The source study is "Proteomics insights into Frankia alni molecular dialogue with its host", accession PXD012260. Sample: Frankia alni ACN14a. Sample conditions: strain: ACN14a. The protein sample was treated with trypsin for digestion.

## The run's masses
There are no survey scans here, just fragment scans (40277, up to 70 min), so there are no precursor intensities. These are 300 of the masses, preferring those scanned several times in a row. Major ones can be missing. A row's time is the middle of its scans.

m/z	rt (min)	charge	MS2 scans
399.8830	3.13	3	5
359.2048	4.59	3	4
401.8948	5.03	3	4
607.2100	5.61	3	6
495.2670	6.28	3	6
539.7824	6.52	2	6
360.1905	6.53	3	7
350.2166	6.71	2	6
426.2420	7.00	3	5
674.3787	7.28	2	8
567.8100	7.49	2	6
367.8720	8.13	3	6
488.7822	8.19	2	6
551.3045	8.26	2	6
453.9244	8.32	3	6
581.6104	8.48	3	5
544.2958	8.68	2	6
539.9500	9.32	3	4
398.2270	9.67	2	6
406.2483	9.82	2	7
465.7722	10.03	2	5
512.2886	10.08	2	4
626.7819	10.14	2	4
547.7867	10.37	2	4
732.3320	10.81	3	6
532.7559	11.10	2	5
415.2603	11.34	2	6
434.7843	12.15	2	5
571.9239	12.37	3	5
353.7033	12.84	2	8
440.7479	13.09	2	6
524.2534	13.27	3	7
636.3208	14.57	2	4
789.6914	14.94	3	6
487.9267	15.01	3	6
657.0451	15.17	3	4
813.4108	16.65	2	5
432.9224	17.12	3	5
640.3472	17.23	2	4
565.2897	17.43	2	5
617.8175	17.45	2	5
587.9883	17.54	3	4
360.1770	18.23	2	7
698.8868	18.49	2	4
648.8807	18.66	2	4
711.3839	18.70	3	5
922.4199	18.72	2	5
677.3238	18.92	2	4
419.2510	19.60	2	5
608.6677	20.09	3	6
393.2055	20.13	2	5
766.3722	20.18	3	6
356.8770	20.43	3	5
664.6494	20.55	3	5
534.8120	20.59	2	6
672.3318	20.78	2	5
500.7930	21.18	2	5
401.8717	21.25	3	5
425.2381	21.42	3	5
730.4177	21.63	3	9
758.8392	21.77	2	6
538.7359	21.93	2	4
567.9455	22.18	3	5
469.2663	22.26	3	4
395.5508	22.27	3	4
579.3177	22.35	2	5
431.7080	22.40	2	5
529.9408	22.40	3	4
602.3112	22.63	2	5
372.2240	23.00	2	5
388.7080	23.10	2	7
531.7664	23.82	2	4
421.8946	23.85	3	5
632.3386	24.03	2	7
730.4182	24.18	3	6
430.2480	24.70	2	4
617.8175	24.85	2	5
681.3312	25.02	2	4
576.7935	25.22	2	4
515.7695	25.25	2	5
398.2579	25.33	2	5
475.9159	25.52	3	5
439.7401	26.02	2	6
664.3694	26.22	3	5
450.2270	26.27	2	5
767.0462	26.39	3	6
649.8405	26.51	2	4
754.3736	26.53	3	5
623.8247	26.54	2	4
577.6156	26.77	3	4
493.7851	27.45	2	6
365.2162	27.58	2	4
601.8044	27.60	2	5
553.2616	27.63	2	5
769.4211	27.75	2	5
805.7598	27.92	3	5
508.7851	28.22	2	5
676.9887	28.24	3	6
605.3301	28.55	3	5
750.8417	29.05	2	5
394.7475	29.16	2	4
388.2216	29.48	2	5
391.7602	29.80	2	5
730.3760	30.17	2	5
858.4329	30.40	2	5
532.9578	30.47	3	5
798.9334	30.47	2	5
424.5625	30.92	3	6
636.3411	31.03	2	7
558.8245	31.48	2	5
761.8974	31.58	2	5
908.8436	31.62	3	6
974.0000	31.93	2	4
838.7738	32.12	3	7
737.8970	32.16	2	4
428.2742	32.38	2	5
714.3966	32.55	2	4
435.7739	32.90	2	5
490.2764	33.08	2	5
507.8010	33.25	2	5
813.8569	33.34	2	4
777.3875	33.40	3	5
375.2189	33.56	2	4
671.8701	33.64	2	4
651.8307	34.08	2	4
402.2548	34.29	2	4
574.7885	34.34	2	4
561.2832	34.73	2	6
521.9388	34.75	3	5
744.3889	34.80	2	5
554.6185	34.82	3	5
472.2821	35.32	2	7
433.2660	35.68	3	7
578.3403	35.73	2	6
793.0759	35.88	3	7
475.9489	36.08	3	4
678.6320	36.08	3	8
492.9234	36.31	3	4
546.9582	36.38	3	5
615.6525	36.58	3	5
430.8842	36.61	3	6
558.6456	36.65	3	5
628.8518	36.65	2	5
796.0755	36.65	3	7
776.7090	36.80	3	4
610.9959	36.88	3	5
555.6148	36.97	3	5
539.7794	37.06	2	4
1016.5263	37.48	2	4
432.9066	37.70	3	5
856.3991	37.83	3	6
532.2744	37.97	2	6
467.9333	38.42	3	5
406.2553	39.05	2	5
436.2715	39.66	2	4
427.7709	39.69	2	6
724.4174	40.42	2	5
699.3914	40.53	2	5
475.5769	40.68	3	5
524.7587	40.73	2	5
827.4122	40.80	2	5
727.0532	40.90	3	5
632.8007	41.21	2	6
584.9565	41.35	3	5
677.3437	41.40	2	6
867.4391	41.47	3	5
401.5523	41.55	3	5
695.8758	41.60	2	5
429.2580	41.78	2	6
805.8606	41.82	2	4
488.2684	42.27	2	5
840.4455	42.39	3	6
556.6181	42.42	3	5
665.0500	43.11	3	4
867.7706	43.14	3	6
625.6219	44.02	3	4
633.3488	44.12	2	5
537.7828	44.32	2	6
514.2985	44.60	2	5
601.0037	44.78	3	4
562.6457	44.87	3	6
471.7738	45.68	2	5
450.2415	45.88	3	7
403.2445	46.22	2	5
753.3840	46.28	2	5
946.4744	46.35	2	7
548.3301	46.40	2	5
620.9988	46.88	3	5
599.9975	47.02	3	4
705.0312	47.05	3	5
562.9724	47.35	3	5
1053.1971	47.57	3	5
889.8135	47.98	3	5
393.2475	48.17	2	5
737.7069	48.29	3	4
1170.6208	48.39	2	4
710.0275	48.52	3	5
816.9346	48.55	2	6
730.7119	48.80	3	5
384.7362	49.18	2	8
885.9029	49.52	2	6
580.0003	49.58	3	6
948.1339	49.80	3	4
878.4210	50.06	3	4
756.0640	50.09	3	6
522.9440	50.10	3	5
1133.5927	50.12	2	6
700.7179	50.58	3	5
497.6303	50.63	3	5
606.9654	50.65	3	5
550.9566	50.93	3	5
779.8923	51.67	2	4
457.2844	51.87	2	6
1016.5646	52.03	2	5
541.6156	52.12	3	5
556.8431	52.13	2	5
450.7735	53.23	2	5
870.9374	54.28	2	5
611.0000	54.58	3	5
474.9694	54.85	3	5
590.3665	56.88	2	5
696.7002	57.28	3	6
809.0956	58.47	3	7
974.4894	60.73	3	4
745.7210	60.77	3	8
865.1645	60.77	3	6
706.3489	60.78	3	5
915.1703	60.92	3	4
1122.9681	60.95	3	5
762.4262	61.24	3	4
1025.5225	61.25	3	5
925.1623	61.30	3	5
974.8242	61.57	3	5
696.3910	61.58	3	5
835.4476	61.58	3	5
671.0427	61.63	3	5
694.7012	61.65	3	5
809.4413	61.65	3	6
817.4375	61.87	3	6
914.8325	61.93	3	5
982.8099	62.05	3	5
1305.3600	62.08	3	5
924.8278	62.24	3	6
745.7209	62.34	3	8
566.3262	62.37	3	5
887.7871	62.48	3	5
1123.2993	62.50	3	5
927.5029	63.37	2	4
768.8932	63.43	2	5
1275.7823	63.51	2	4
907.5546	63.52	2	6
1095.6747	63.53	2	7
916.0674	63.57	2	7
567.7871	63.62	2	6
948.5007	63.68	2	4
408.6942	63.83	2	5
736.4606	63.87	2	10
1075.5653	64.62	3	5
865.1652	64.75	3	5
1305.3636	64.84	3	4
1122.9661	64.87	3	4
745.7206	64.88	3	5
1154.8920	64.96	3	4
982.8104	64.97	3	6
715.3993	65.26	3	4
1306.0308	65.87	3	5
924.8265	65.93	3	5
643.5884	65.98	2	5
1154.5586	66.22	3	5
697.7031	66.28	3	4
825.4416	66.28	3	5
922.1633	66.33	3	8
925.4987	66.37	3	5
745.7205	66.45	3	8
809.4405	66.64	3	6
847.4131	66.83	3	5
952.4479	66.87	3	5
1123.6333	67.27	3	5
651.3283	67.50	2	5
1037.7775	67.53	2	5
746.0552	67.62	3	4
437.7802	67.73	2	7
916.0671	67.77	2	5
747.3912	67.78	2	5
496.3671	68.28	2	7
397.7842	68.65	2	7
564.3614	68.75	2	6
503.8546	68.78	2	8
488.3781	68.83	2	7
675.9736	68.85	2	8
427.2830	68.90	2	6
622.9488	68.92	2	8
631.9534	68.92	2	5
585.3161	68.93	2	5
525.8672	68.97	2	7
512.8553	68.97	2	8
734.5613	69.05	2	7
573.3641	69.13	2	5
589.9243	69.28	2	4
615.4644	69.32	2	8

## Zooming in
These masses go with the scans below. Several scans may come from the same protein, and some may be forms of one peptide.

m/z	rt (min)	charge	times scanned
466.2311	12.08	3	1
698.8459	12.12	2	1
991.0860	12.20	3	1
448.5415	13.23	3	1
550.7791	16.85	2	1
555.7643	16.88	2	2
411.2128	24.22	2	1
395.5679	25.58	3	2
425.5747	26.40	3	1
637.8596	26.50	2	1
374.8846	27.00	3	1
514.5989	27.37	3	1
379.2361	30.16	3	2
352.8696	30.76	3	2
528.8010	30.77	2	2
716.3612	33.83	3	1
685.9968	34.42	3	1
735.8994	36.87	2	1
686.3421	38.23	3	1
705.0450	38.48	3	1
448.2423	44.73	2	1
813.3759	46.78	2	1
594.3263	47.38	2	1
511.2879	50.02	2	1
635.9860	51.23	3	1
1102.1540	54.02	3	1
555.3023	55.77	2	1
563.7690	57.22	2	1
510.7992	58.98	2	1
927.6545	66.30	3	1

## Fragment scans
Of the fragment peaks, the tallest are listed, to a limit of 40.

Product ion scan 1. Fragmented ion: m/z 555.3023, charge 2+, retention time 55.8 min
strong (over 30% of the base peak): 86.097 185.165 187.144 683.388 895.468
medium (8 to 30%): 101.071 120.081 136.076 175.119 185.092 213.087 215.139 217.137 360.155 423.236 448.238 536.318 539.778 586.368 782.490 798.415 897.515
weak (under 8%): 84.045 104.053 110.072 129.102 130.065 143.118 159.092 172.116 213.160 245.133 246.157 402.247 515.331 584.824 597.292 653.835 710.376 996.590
Peak identities: {"Imm-L/I": 86.097, "Imm-F": 120.081, "y1": 175.119, "internal-PD-CO": 185.092, "a2": 187.144, "internal-PD": 213.087, "b2": 215.139, "internal-PDF": 360.155, "y3": 423.236, "y7++": 448.238, "y4": 536.318, "y5": 683.388, "y6": 798.415, "y7": 895.468}
Ranking:
#1 TIPDFLFTR [99%]
From: Helicase (FRAAL6330, Q0RC74)

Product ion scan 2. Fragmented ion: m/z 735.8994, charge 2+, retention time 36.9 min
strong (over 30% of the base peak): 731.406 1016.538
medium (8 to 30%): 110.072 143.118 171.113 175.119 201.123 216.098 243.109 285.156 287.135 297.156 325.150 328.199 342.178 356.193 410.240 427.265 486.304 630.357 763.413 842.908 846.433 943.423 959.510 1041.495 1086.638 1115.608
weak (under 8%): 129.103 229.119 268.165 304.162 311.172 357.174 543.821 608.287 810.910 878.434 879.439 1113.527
Peak identities: {"a2": 143.118, "b2": 171.113, "y1": 175.119, "internal-TV": 201.123, "internal-LD": 229.119, "internal-GNA": 243.109, "b3": 285.156, "a4": 328.199, "internal-GNAV": 342.178, "b4": 356.193, "internal-TPAS": 357.174, "y6": 630.357, "y7": 731.406, "y8": 846.433, "y9": 959.510, "y10": 1016.538, "y11": 1115.608}
Ranking:
#1 IGNAVGLDTPASTVR [99%]
From: Cobalamin biosynthesis protein cobN (cobN, Q0RNB0)

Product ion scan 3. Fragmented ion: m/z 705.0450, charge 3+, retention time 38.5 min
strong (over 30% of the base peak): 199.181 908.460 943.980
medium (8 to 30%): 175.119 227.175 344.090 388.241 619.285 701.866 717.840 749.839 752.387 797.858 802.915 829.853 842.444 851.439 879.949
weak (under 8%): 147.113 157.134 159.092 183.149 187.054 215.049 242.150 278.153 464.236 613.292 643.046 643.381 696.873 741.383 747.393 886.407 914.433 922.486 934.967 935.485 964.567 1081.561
Peak identities: {"y1": 175.119, "a2": 199.181, "b2": 227.175, "internal-QI": 242.150, "y3": 388.241, "y13++": 701.866, "y14++": 752.387, "y15++": 802.915, "y16++": 851.439, "y17++": 879.949, "y18++": 908.460, "y19-H2O++": 934.967, "y19++": 943.980}
Ranking:
#1 LIAGGPTTGTAVAVC[Carbamidomethyl]QIDGRR [90%]
From: Pyridoxamine 5'-phosphate oxidase N-terminal domain-containing protein (FRAAL1971, Q0RPB2)

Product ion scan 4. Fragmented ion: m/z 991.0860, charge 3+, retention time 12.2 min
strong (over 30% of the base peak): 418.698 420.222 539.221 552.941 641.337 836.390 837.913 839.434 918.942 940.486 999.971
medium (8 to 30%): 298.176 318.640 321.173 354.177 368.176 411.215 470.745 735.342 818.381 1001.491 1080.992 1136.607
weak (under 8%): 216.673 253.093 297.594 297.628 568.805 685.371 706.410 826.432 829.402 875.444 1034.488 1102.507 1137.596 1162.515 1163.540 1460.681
Peak identities: no ion series assigned
Ranking: unknown

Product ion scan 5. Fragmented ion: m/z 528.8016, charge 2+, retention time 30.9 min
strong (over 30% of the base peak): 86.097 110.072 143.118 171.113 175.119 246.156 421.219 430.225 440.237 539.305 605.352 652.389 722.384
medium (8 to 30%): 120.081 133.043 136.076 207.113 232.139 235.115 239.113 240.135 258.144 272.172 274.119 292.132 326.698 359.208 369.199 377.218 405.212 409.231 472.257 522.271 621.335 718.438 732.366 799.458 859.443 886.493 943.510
Peak identities: {"Imm-L/I": 86.097, "Imm-H": 110.072, "Imm-F": 120.081, "a2": 143.118, "b2": 171.113, "y1": 175.119, "y2": 232.139, "b3-H2O": 240.135, "b3": 258.144, "internal-GSF-H2O": 274.119, "internal-GSF": 292.132, "y6++": 326.698, "y3": 369.199, "a4": 377.218, "b4": 405.212, "y4": 440.237, "y9++": 472.257, "y5": 539.305, "y6": 652.389, "y7": 799.458, "y8": 886.493, "y9": 943.510}
Ranking:
#1 LGSFLVAHGR [99%]
From: GH26 domain-containing protein (FRAAL5891, Q0RDF3)

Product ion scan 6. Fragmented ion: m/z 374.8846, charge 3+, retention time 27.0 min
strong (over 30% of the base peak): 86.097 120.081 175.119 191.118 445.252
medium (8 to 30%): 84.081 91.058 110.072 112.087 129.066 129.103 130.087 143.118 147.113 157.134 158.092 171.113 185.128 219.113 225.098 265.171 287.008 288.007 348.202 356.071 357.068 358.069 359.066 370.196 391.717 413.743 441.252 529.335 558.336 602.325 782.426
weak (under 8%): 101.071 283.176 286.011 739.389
Peak identities: {"Imm-L/I": 86.097, "a2": 101.071, "Imm-H": 110.072, "Imm-R-NH3": 112.087, "b2": 129.066, "internal-GL-CO": 143.118, "internal-LA-CO": 157.134, "y1-NH3": 158.092, "internal-GL": 171.113, "y1": 175.119, "internal-LA": 185.128, "internal-SH": 225.098, "y7++": 348.202, "y8++": 391.717, "y9++": 441.252, "y5": 445.252, "y6": 558.336, "y8": 782.426}
Ranking:
#1 AGLVSHLAAAGR [99%]
From: Helicase (FRAAL6330, Q0RC74)

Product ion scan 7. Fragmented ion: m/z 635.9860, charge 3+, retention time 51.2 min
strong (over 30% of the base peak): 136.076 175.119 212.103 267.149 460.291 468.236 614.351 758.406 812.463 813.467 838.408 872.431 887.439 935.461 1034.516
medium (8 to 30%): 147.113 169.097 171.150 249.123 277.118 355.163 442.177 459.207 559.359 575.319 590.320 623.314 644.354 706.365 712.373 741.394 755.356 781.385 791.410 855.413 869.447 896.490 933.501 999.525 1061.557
Peak identities: {"Imm-Y": 136.076, "y1": 175.119, "internal-PGG": 212.103, "y9++": 468.236, "y5": 623.314, "b6": 741.394, "y7": 781.385, "y8": 838.408, "b7": 872.431, "y9": 935.461}
Ranking:
#1 YLVLHDMVPGGTGYLDR [90%]
#2 QVC[Carbamidomethyl]ALSNVFEGSPQELK [5%]
From: Helicase (FRAAL6330, Q0RC74)

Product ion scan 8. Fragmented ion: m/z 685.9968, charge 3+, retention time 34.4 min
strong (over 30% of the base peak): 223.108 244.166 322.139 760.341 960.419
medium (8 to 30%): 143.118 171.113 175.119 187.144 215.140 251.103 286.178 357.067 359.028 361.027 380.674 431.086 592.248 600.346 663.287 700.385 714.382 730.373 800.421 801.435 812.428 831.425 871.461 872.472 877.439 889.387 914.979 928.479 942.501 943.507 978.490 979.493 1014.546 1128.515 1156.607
Peak identities: {"a2": 143.118, "b2": 171.113, "internal-LAT": 286.178, "y7++": 380.674, "y5": 592.248, "y6": 663.287, "y7": 760.341, "y8": 889.387, "b10": 928.479, "y9": 960.419, "y11": 1128.515}
Ranking:
#1 AVAGELATTNPAAEPAAC[Carbamidomethyl]RDA [90%]
From: Hydrolase (FRAAL4745, Q0RGK1)
Probably co-isolated: SYAAFTGGGTVDPK (2+, m/z 685.83): y2 244.166, b2 251.103, b3 322.139, y8 730.373, y9 831.425, y10 978.490

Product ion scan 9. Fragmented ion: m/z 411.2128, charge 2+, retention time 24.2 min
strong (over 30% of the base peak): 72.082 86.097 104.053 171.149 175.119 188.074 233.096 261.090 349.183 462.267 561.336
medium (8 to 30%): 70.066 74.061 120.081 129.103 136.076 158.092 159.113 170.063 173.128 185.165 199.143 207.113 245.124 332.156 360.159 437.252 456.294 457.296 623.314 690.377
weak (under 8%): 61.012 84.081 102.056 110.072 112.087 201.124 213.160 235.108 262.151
Peak identities: {"Imm-V": 72.082, "Imm-L/I": 86.097, "Imm-E": 102.056, "Imm-M": 104.053, "Imm-R-NH3": 112.087, "y1-NH3": 158.092, "internal-LS-CO": 173.128, "y1": 175.119, "internal-VL-CO": 185.165, "internal-LS": 201.124, "internal-VL": 213.160, "a2": 233.096, "y2-NH3": 245.124, "b2": 261.090, "y2": 262.151, "y3-NH3": 332.156, "y3": 349.183, "b3": 360.159, "y4": 462.267, "y5": 561.336, "y6": 690.377}
Ranking:
#1 MEVLSSR [99%]
From: VOC domain-containing protein (FRAAL3816, Q0RJ54)

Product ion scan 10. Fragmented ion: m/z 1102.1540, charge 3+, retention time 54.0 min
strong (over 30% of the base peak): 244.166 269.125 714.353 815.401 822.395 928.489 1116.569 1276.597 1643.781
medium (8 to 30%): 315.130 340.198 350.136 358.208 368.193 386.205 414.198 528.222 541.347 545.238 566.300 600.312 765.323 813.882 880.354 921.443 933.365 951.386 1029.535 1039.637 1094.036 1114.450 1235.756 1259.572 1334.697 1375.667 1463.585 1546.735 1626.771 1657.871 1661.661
Peak identities: {"y2": 244.166, "internal-PGN": 269.125, "b4": 315.130, "y3-H2O": 340.198, "internal-YDA": 350.136, "y3": 358.208, "internal-PGNV": 368.193, "a5": 386.205, "b5": 414.198, "internal-PGNVC[Carbamidomethyl]": 528.222, "b6": 545.238, "y6": 600.312, "y7": 714.353, "b8": 765.323, "y16-NH3++": 813.882, "y8": 815.401, "y16++": 822.395, "b9": 880.354, "y18++": 921.443, "y9": 928.489, "b10": 951.386, "y10": 1029.535, "b11": 1114.450, "y11": 1116.569, "y12-NH3": 1259.572, "y12": 1276.597, "y13": 1375.667, "b14": 1463.585, "y15": 1546.735, "y16": 1643.781}
Ranking:
#1 AAGDVMGYDAYFSDPTPGNVC[Carbamidomethyl]STITNGGQNPK [99%]
From: GH26 domain-containing protein (FRAAL5891, Q0RDF3)

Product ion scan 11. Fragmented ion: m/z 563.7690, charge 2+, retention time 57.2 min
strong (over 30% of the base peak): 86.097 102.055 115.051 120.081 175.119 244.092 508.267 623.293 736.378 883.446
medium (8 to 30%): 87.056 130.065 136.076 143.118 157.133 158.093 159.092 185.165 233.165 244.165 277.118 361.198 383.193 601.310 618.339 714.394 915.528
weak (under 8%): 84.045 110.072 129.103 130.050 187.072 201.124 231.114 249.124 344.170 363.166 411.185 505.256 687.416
Peak identities: {"Imm-E-H2O": 84.045, "Imm-L/I": 86.097, "a2": 87.056, "Imm-E": 102.055, "b2": 115.051, "Imm-F": 120.081, "y1-NH3": 158.093, "Imm-W": 159.092, "y1": 175.119, "internal-GE": 187.072, "b3": 244.092, "internal-EF-CO": 249.124, "internal-EF": 277.118, "y2-NH3": 344.170, "y2": 361.198, "y3": 508.267, "y4": 623.293, "y5": 736.378, "y6": 883.446}
Ranking:
#1 GGEFLDFWR [99%]
From: Pyridoxamine 5'-phosphate oxidase N-terminal domain-containing protein (FRAAL1971, Q0RPB2)

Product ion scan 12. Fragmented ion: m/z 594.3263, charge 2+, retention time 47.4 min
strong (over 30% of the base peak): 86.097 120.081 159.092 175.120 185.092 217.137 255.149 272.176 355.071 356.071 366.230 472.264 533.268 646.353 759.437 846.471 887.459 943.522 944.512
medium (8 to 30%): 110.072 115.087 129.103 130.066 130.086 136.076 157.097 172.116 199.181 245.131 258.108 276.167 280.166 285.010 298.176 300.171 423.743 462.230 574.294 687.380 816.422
Peak identities: {"Imm-L/I": 86.097, "internal-PS-CO": 157.097, "y1": 175.120, "internal-PS": 185.092, "a2": 217.137, "b2": 245.131, "internal-AGE": 258.108, "y2": 276.167, "internal-IPS-H2O": 280.166, "internal-IPS": 298.176, "y4": 462.230, "y9++": 472.264, "y5": 533.268, "y6": 646.353, "y7": 759.437, "y8": 846.471, "y9": 943.522}
Ranking:
#1 MIPSLLAGETR [99%]
From: Helicase (FRAAL6330, Q0RC74)

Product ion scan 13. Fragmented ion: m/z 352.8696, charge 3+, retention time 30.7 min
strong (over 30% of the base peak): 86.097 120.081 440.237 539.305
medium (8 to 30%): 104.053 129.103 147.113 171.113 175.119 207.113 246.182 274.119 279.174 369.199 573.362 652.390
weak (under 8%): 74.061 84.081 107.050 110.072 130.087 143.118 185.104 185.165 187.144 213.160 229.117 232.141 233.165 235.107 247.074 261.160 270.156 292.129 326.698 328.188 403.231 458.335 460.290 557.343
Same neutral mass as scan 5, at another charge and at about the same time. Recurring here: that scan's b2, y1, y2, y3, y4, y5, y6 and y6++.
Peak identities: {"Imm-L/I": 86.097, "Imm-H": 110.072, "Imm-F": 120.081, "a2": 143.118, "b2": 171.113, "y1": 175.119, "y3++": 185.104, "internal-LV-CO": 185.165, "internal-SF-CO": 207.113, "internal-LV": 213.160, "y2": 232.141, "internal-FL-CO": 233.165, "internal-SF": 235.107, "internal-FL": 261.160, "y5++": 270.156, "internal-GSF-H2O": 274.119, "internal-GSF": 292.129, "y6++": 326.698, "y3": 369.199, "y4": 440.237, "y5": 539.305, "y6": 652.390}
Ranking:
#1 LGSFLVAHGR [99%]
From: GH26 domain-containing protein (FRAAL5891, Q0RDF3)

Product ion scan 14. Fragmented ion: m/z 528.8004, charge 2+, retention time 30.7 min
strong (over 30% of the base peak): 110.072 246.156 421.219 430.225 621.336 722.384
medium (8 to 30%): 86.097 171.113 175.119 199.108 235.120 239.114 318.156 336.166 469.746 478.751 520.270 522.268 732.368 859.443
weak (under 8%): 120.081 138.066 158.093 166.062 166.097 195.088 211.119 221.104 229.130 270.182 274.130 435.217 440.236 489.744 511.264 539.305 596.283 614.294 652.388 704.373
The same neutral mass as scan 13, at another charge and at about the same time. Recurring here: scan 13's b2, y1, y4, y5 and y6.
Peak identities: {"Imm-L/I": 86.097, "Imm-H": 110.072, "Imm-F": 120.081, "y1-NH3": 158.093, "b2": 171.113, "y1": 175.119, "y4": 440.236, "y5": 539.305, "y6": 652.388}
Ranking:
#1 LGSFLVAHGR [99%]
From: GH26 domain-containing protein (FRAAL5891, Q0RDF3)

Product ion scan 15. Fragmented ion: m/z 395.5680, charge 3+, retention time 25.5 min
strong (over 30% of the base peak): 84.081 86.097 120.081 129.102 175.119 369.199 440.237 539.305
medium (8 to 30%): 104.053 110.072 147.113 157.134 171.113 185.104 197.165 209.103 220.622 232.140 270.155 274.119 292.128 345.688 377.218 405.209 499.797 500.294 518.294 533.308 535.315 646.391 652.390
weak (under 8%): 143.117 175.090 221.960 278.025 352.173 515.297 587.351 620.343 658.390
Compared with scan 5, this peptide measures about 128.09 Da heavier. Shared peaks include scan 5's y1, y2, y3, y4, y5 and y6. Moved by the same mass: scan 5's b4 to 533.308 (b5 here).
Peak identities: {"Imm-K-NH3": 84.081, "Imm-L/I": 86.097, "Imm-H": 110.072, "Imm-F": 120.081, "internal-LG-CO": 143.117, "internal-LG": 171.113, "y1": 175.119, "y3++": 185.104, "internal-AH": 209.103, "y4++": 220.622, "y2": 232.140, "y5++": 270.155, "internal-GSF-H2O": 274.119, "internal-GSF": 292.128, "y3-NH3": 352.173, "y3": 369.199, "y4": 440.237, "b5-H2O": 515.297, "b5": 533.308, "y5": 539.305, "b6": 646.391, "y6": 652.390}
Ranking:
#1 KLGSFLVAHGR [99%]
From: GH26 domain-containing protein (FRAAL5891, Q0RDF3)

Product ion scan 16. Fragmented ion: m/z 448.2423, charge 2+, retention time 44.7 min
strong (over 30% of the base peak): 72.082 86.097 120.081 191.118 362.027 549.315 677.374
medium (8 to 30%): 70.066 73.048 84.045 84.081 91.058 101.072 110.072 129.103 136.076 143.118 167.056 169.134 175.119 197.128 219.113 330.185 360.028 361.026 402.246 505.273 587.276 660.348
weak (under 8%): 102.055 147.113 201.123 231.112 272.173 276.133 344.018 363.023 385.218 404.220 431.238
Peak identities: {"Imm-Q-NH3": 84.045, "Imm-L/I": 86.097, "Imm-Q": 101.072, "Imm-F": 120.081, "y1": 175.119, "a2": 191.118, "b2": 219.113, "internal-FQ": 276.133, "y3-NH3": 385.218, "y3": 402.246, "y4": 549.315, "y5-NH3": 660.348, "y5": 677.374}
Ranking:
#1 AFQFNLR [99%]
From: Helicase (FRAAL6330, Q0RC74)

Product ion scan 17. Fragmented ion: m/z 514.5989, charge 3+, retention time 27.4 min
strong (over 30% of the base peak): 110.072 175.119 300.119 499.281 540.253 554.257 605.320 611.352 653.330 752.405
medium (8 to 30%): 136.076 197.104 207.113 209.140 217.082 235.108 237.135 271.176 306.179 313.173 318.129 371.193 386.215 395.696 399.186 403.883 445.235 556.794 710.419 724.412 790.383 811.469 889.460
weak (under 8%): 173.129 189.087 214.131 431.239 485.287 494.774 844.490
Peak identities: {"Imm-H": 110.072, "Imm-Y": 136.076, "y1": 175.119, "b2-NH3": 197.104, "internal-VH-CO": 209.140, "b2": 214.131, "internal-VH": 237.135, "y6++": 395.696, "b8++": 445.235, "b9++": 494.774, "b5": 540.253, "y4": 554.257, "b6": 653.330, "a7": 724.412, "b7": 752.405, "y6": 790.383, "b8": 889.460}
Ranking:
#1 GRPNDLVHVYTDR [99%]
From: GH26 domain-containing protein (FRAAL5891, Q0RDF3)
Probably co-isolated: TDTVPPIER (2+, m/z 514.27): b2 217.082, b3 318.129, y5 611.352, y6 710.419, y7 811.469

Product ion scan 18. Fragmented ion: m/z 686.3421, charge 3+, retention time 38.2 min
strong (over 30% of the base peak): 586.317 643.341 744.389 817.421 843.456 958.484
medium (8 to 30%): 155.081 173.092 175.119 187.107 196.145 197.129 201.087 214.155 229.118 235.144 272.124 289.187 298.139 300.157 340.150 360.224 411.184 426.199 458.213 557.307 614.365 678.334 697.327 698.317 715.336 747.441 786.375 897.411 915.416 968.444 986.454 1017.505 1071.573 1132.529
Peak identities: {"b2-H2O": 155.081, "b2": 173.092, "internal-AE": 201.087, "internal-LD": 229.118, "internal-AAE": 272.124, "y3": 289.187, "internal-PEA": 298.139, "internal-ALD": 300.157, "y4": 360.224, "y6": 586.317, "y7": 643.341, "b8-H2O": 697.327, "b8-NH3": 698.317, "b8": 715.336, "y8": 744.389, "b9": 786.375, "y9": 843.456, "b10-H2O": 897.411, "b10": 915.416, "y10": 958.484, "b11-H2O": 968.444, "b11": 986.454, "y11": 1071.573}
Ranking:
#1 ATQGNATAAEALDVTGPEAAAK [99%]
From: GH26 domain-containing protein (FRAAL5891, Q0RDF3)

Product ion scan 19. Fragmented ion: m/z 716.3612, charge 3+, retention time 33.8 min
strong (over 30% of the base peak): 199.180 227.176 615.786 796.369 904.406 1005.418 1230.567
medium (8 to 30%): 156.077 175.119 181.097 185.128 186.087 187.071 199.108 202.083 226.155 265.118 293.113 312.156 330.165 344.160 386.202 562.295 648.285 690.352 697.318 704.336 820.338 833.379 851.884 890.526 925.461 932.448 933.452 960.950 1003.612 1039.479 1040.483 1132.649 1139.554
Peak identities: {"y1": 175.119, "internal-PT-H2O": 181.097, "internal-GQ": 186.087, "internal-PT": 199.108, "a2": 199.180, "internal-PK": 226.155, "b2": 227.176, "internal-TY": 265.118, "internal-ISE-H2O": 312.156, "internal-ISE": 330.165, "y12++": 615.786, "y6": 648.285, "y13++": 697.318, "y15++": 796.369, "y8": 820.338, "y16-H2O++": 851.884, "y17++": 904.406, "y18++": 960.950, "y10": 1005.418, "y12": 1230.567}
Ranking:
#1 LLISEPTYPKGQGDNGAC[Carbamidomethyl]AR [90%]
From: GH26 domain-containing protein (FRAAL5891, Q0RDF3)
Probably co-isolated: IASNIVEAYDKAH (2+, m/z 715.87): y1 156.077, b2 185.128, b4 386.202, y6 704.336, y7 833.379, y8 932.448

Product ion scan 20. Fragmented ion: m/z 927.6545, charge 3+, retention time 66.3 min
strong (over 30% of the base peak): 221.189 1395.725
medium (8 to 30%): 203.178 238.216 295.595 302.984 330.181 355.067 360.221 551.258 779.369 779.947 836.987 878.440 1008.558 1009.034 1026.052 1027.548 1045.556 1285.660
Peak identities: no ion series assigned
Ranking: none found

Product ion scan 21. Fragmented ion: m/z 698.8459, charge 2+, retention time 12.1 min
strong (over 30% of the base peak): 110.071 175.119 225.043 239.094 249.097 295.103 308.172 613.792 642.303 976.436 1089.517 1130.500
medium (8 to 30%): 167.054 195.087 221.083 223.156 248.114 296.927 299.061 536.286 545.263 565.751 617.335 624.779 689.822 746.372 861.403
Peak identities: {"Imm-H": 110.071, "y1": 175.119, "internal-GH": 195.087, "b3": 308.172, "b5": 536.286, "y9++": 545.263, "y10++": 613.792, "y5": 617.335, "y11++": 642.303, "y6": 746.372, "y7": 861.403, "y8": 976.436, "y9": 1089.517}
Ranking:
#1 LGHLDDEQKADR [99%]
From: Helicase (FRAAL6330, Q0RC74)

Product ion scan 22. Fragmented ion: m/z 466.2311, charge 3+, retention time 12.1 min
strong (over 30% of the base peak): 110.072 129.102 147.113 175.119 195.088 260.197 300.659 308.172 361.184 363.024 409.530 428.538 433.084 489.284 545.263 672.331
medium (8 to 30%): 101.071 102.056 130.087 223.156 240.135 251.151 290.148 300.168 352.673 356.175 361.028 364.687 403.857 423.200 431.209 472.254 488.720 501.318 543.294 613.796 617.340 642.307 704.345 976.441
Same neutral mass as scan 21, in a different charge state and at about the same time. Shared peaks include scan 21's b3, y1, y5, y8, y9++, y10++ and y11++.
Peak identities: {"Imm-Q": 101.071, "Imm-E": 102.056, "Imm-H": 110.072, "y1": 175.119, "internal-GH": 195.088, "internal-HL-CO": 223.156, "internal-HL": 251.151, "y2": 290.148, "y5-H2O++": 300.168, "y5-NH3++": 300.659, "b3": 308.172, "y3": 361.184, "y6-H2O++": 364.687, "y10+++": 409.530, "internal-GHLD": 423.200, "y11+++": 428.538, "y7++": 431.209, "y4-NH3": 472.254, "y8++": 488.720, "y4": 489.284, "y9++": 545.263, "y10++": 613.796, "y5": 617.340, "y11++": 642.307, "y8": 976.441}
Ranking:
#1 LGHLDDEQKADR [99%]
From: Helicase (FRAAL6330, Q0RC74)

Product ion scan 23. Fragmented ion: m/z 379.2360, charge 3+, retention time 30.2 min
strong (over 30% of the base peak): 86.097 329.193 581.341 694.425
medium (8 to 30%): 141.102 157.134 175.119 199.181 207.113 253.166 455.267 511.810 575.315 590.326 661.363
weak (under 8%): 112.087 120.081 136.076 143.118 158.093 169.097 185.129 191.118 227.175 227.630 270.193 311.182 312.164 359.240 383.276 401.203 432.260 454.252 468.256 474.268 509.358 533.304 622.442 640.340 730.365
Peak identities: {"Imm-L/I": 86.097, "Imm-R-NH3": 112.087, "y1-NH3": 158.093, "y1": 175.119, "a2": 199.181, "b2": 227.175, "internal-IR": 270.193, "y3-H2O": 311.182, "y3-NH3": 312.164, "y3": 329.193, "internal-LIR": 383.276, "y8++": 455.267, "internal-RPVD": 468.256, "y9++": 511.810, "y6": 640.340}
Ranking:
#1 ILIRPVDPGR [99%]
From: VOC domain-containing protein (FRAAL3816, Q0RJ54)

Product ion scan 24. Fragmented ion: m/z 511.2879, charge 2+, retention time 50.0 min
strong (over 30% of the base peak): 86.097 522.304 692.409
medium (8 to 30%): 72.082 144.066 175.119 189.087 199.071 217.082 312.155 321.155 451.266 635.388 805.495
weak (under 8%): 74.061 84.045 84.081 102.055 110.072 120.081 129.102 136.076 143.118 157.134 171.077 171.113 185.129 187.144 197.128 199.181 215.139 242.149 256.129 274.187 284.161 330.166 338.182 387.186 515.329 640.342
Peak identities: {"Imm-T": 74.061, "Imm-L/I": 86.097, "Imm-Y": 136.076, "internal-LG-CO": 143.118, "internal-LA-CO": 157.134, "internal-LG": 171.113, "y1": 175.119, "internal-LA": 185.129, "internal-TL-CO": 187.144, "a2": 189.087, "internal-TL-H2O": 197.128, "b2-H2O": 199.071, "internal-TL": 215.139, "b2": 217.082, "internal-GLA": 242.149, "b3-H2O": 312.155, "y2-NH3": 321.155, "b3": 330.166, "y2": 338.182, "b4": 387.186, "y3": 451.266, "y4": 522.304, "y5": 635.388, "y6": 692.409, "y7": 805.495}
Ranking:
#1 DTLGLAIYR [99%]
From: VOC domain-containing protein (FRAAL3816, Q0RJ54)

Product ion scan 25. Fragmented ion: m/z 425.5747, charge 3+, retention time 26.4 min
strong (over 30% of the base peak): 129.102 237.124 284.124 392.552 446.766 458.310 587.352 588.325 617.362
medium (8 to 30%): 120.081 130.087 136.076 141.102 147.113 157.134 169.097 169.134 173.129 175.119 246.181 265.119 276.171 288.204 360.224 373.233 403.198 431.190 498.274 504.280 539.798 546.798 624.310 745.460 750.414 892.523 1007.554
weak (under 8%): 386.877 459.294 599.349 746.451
Peak identities: {"Imm-F": 120.081, "y1-H2O": 129.102, "y1-NH3": 130.087, "y1": 147.113, "a2": 169.134, "y2": 246.181, "internal-PAD": 284.124, "y3": 360.224, "y7++": 373.233, "y11+++": 392.552, "internal-PADF": 431.190, "y8++": 446.766, "y4": 459.294, "y9++": 504.280, "y10++": 539.798, "y11++": 588.325, "y6-H2O": 599.349, "y6": 617.362, "y7": 745.460, "y8": 892.523, "y9": 1007.554}
Ranking:
#1 VPADFKGTVNVK [99%]
From: GH26 domain-containing protein (FRAAL5891, Q0RDF3)

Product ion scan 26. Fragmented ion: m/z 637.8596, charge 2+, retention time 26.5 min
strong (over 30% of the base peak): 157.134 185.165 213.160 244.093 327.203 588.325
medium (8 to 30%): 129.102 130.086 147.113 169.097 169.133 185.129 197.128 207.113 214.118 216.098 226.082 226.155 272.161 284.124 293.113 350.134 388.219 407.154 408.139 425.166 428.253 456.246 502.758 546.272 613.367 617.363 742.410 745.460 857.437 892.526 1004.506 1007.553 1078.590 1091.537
The same neutral mass as scan 25, in a different charge state and at about the same time. Shared peaks include that scan's y1, y6, y7, y8, y9 and y11++.
Peak identities: {"y1-H2O": 129.102, "y1-NH3": 130.086, "y1": 147.113, "a2": 169.133, "b2": 197.128, "internal-PAD": 284.124, "y11++": 588.325, "y6": 617.363, "y7": 745.460, "y8": 892.526, "y9": 1007.553, "y10": 1078.590}
Ranking:
#1 VPADFKGTVNVK [99%]
From: GH26 domain-containing protein (FRAAL5891, Q0RDF3)
Probably co-isolated: ALSFDEPKPSGK (2+, m/z 638.33): b2 185.129, b3 272.161, y4 388.219, y6 613.367, y7 742.410, y8 857.437, y9 1004.506, y10 1091.537

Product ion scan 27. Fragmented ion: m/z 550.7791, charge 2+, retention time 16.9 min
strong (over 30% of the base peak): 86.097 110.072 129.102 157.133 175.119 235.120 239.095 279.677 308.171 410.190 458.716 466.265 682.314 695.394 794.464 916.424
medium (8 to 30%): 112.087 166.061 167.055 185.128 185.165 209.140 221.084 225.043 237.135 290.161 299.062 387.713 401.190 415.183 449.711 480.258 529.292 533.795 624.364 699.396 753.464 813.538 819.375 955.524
Peak identities: {"Imm-L/I": 86.097, "Imm-H": 110.072, "Imm-R-NH3": 112.087, "a2": 157.133, "y1": 175.119, "b2": 185.128, "internal-PH": 235.120, "y7++": 410.190, "y8-H2O++": 449.711, "y8++": 458.716, "y4": 480.258, "y6": 682.314, "y7": 819.375, "y8": 916.424}
Ranking:
#1 ALPHSDYAAR [99%]
From: Hydrolase (FRAAL4745, Q0RGK1)

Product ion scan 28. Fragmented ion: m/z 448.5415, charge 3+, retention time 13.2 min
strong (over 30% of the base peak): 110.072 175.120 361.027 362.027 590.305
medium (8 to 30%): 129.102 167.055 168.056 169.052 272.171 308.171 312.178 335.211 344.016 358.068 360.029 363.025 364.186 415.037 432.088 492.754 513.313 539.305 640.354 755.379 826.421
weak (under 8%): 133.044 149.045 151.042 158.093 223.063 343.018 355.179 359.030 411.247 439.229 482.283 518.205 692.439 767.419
Peak identities: {"Imm-H": 110.072, "a1": 133.044, "y1-NH3": 158.093, "y1": 175.120, "internal-AVH": 308.171, "y2": 312.178, "y3": 411.247, "y4": 482.283, "b6": 518.205, "y5": 539.305, "y6": 640.354, "y7": 755.379, "y8": 826.421}
Ranking:
#1 C[Carbamidomethyl]GGSGVADTGAVHR [99%]
From: Helicase (FRAAL6330, Q0RC74)

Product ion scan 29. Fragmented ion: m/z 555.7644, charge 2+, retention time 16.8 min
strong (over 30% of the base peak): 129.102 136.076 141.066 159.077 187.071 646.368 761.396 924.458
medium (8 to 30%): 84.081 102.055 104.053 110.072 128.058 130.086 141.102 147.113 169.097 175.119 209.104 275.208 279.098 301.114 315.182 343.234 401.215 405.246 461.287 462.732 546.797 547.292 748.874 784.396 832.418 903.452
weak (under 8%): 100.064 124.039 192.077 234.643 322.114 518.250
Peak identities: {"Imm-K-NH3": 84.081, "Imm-E": 102.055, "y1-H2O": 129.102, "y1-NH3": 130.086, "Imm-Y": 136.076, "y1": 147.113, "a2": 159.077, "b2": 187.071, "y2": 275.208, "internal-YD": 279.098, "internal-DGQ": 301.114, "internal-WK": 315.182, "y3": 461.287, "y7++": 462.732, "y8-H2O++": 518.250, "y5": 646.368, "y6": 761.396, "y7": 924.458}
Ranking:
#1 GEYDGQWKK [99%]
From: GH26 domain-containing protein (FRAAL5891, Q0RDF3)

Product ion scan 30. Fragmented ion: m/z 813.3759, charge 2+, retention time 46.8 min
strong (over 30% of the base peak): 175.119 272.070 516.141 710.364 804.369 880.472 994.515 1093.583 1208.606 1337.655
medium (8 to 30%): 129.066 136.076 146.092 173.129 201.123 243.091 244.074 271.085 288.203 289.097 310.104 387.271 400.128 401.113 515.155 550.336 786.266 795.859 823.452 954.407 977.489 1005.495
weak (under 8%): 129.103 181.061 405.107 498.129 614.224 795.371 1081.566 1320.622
Peak identities: {"Imm-Y": 136.076, "y1": 175.119, "b2-H2O": 271.085, "b2-NH3": 272.070, "y2": 288.203, "b2": 289.097, "y3": 387.271, "b3-H2O": 400.128, "b3-NH3": 401.113, "internal-C[Carbamidomethyl]ED": 405.107, "b4-H2O": 515.155, "b4-NH3": 516.141, "y4": 550.336, "b5-H2O": 614.224, "y5": 710.364, "b7-NH3": 786.266, "precursor-H2O++": 804.369, "y6": 823.452, "y7": 880.472, "y8-NH3": 977.489, "y8": 994.515, "y9": 1093.583, "y10": 1208.606, "y11-NH3": 1320.622, "y11": 1337.655}
Ranking:
#1 QC[Carbamidomethyl]EDVNGLC[Carbamidomethyl]YVIR [99%]
From: GH26 domain-containing protein (FRAAL5891, Q0RDF3)

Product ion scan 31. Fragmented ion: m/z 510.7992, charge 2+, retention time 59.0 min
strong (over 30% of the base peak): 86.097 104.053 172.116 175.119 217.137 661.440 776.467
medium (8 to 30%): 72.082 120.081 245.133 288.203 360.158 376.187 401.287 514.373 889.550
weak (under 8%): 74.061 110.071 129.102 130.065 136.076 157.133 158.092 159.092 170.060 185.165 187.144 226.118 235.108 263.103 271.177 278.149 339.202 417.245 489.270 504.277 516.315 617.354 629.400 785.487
Peak identities: {"Imm-L/I": 86.097, "Imm-M": 104.053, "Imm-F": 120.081, "y1-NH3": 158.092, "y1": 175.119, "a2": 217.137, "internal-DF-CO": 235.108, "b2": 245.133, "internal-DF": 263.103, "y2-NH3": 271.177, "y2": 288.203, "b3": 360.158, "internal-LDF": 376.187, "y3": 401.287, "internal-LDFL": 489.270, "y4": 514.373, "y5": 661.440, "y6": 776.467, "y7": 889.550}
Ranking:
#1 MLDFLLLR [99%]
From: Helicase (FRAAL6330, Q0RC74)

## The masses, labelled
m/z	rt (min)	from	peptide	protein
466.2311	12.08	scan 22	LGHLDDEQKADR	Helicase (Q0RC74)
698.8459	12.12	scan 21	LGHLDDEQKADR	Helicase (Q0RC74)
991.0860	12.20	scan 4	unknown	-
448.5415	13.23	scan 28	C[Carbamidomethyl]GGSGVADTGAVHR	Helicase (Q0RC74)
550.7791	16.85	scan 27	ALPHSDYAAR	Hydrolase (Q0RGK1)
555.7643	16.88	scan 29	GEYDGQWKK	GH26 domain-containing protein (Q0RDF3)
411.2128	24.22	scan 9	MEVLSSR	VOC domain-containing protein (Q0RJ54)
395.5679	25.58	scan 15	KLGSFLVAHGR	GH26 domain-containing protein (Q0RDF3)
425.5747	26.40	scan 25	VPADFKGTVNVK	GH26 domain-containing protein (Q0RDF3)
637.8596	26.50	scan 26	VPADFKGTVNVK	GH26 domain-containing protein (Q0RDF3)
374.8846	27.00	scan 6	AGLVSHLAAAGR	Helicase (Q0RC74)
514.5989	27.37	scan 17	GRPNDLVHVYTDR	GH26 domain-containing protein (Q0RDF3)
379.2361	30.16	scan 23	ILIRPVDPGR	VOC domain-containing protein (Q0RJ54)
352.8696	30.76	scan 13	LGSFLVAHGR	GH26 domain-containing protein (Q0RDF3)
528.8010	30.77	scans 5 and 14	LGSFLVAHGR	GH26 domain-containing protein (Q0RDF3)
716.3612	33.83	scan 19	LLISEPTYPKGQGDNGAC[Carbamidomethyl]AR	GH26 domain-containing protein (Q0RDF3)
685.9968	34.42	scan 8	AVAGELATTNPAAEPAAC[Carbamidomethyl]RDA	Hydrolase (Q0RGK1)
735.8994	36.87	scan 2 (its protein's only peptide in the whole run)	IGNAVGLDTPASTVR	cobN (rests on one peptide)
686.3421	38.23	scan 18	ATQGNATAAEALDVTGPEAAAK	GH26 domain-containing protein (Q0RDF3)
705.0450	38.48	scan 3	LIAGGPTTGTAVAVC[Carbamidomethyl]QIDGRR	Pyridoxamine 5'-phosphate oxidase N-terminal domain-containing protein (Q0RPB2)
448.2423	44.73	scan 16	AFQFNLR	Helicase (Q0RC74)
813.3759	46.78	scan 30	QC[Carbamidomethyl]EDVNGLC[Carbamidomethyl]YVIR	GH26 domain-containing protein (Q0RDF3)
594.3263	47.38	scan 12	MIPSLLAGETR	Helicase (Q0RC74)
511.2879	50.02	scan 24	DTLGLAIYR	VOC domain-containing protein (Q0RJ54)
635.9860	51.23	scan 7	YLVLHDMVPGGTGYLDR	Helicase (Q0RC74)
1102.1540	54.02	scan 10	AAGDVMGYDAYFSDPTPGNVC[Carbamidomethyl]STITNGGQNPK	GH26 domain-containing protein (Q0RDF3)
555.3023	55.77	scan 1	TIPDFLFTR	Helicase (Q0RC74)
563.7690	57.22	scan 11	GGEFLDFWR	Pyridoxamine 5'-phosphate oxidase N-terminal domain-containing protein (Q0RPB2)
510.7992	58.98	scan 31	MLDFLLLR	Helicase (Q0RC74)
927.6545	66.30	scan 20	unknown	-

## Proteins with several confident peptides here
- Scans 1, 6, 7, 12, 16, 21, 22, 28 and 31: 8 peptides of Helicase (FRAAL6330, Q0RC74). These scans cover residues 1-11, 203-210, 655-661, 1226-1237, 1368-1381, 1577-1593, 1740-1748 and 1885-1896 of its 2144 residues.
- Scans 3 and 11: 2 peptides of Pyridoxamine 5'-phosphate oxidase N-terminal domain-containing protein (FRAAL1971, Q0RPB2). These scans cover residues 15-23 and 68-88 of its 139 residues.
- Scans 5, 10, 13, 14, 15, 17, 18, 19, 25, 26, 29 and 30: 9 peptides of GH26 domain-containing protein (FRAAL5891, Q0RDF3). These scans cover residues 169-202, 382-394, 418-456, 553-565 and 605-636 of its 650 residues.
- Scans 8 and 27: 2 peptides of Hydrolase (FRAAL4745, Q0RGK1). These scans cover residues 111-120 and 281-301 of its 301 residues.
- Scans 9, 23 and 24: 3 peptides of VOC domain-containing protein (FRAAL3816, Q0RJ54). These scans cover residues 3-19 and 26-34 of its 139 residues.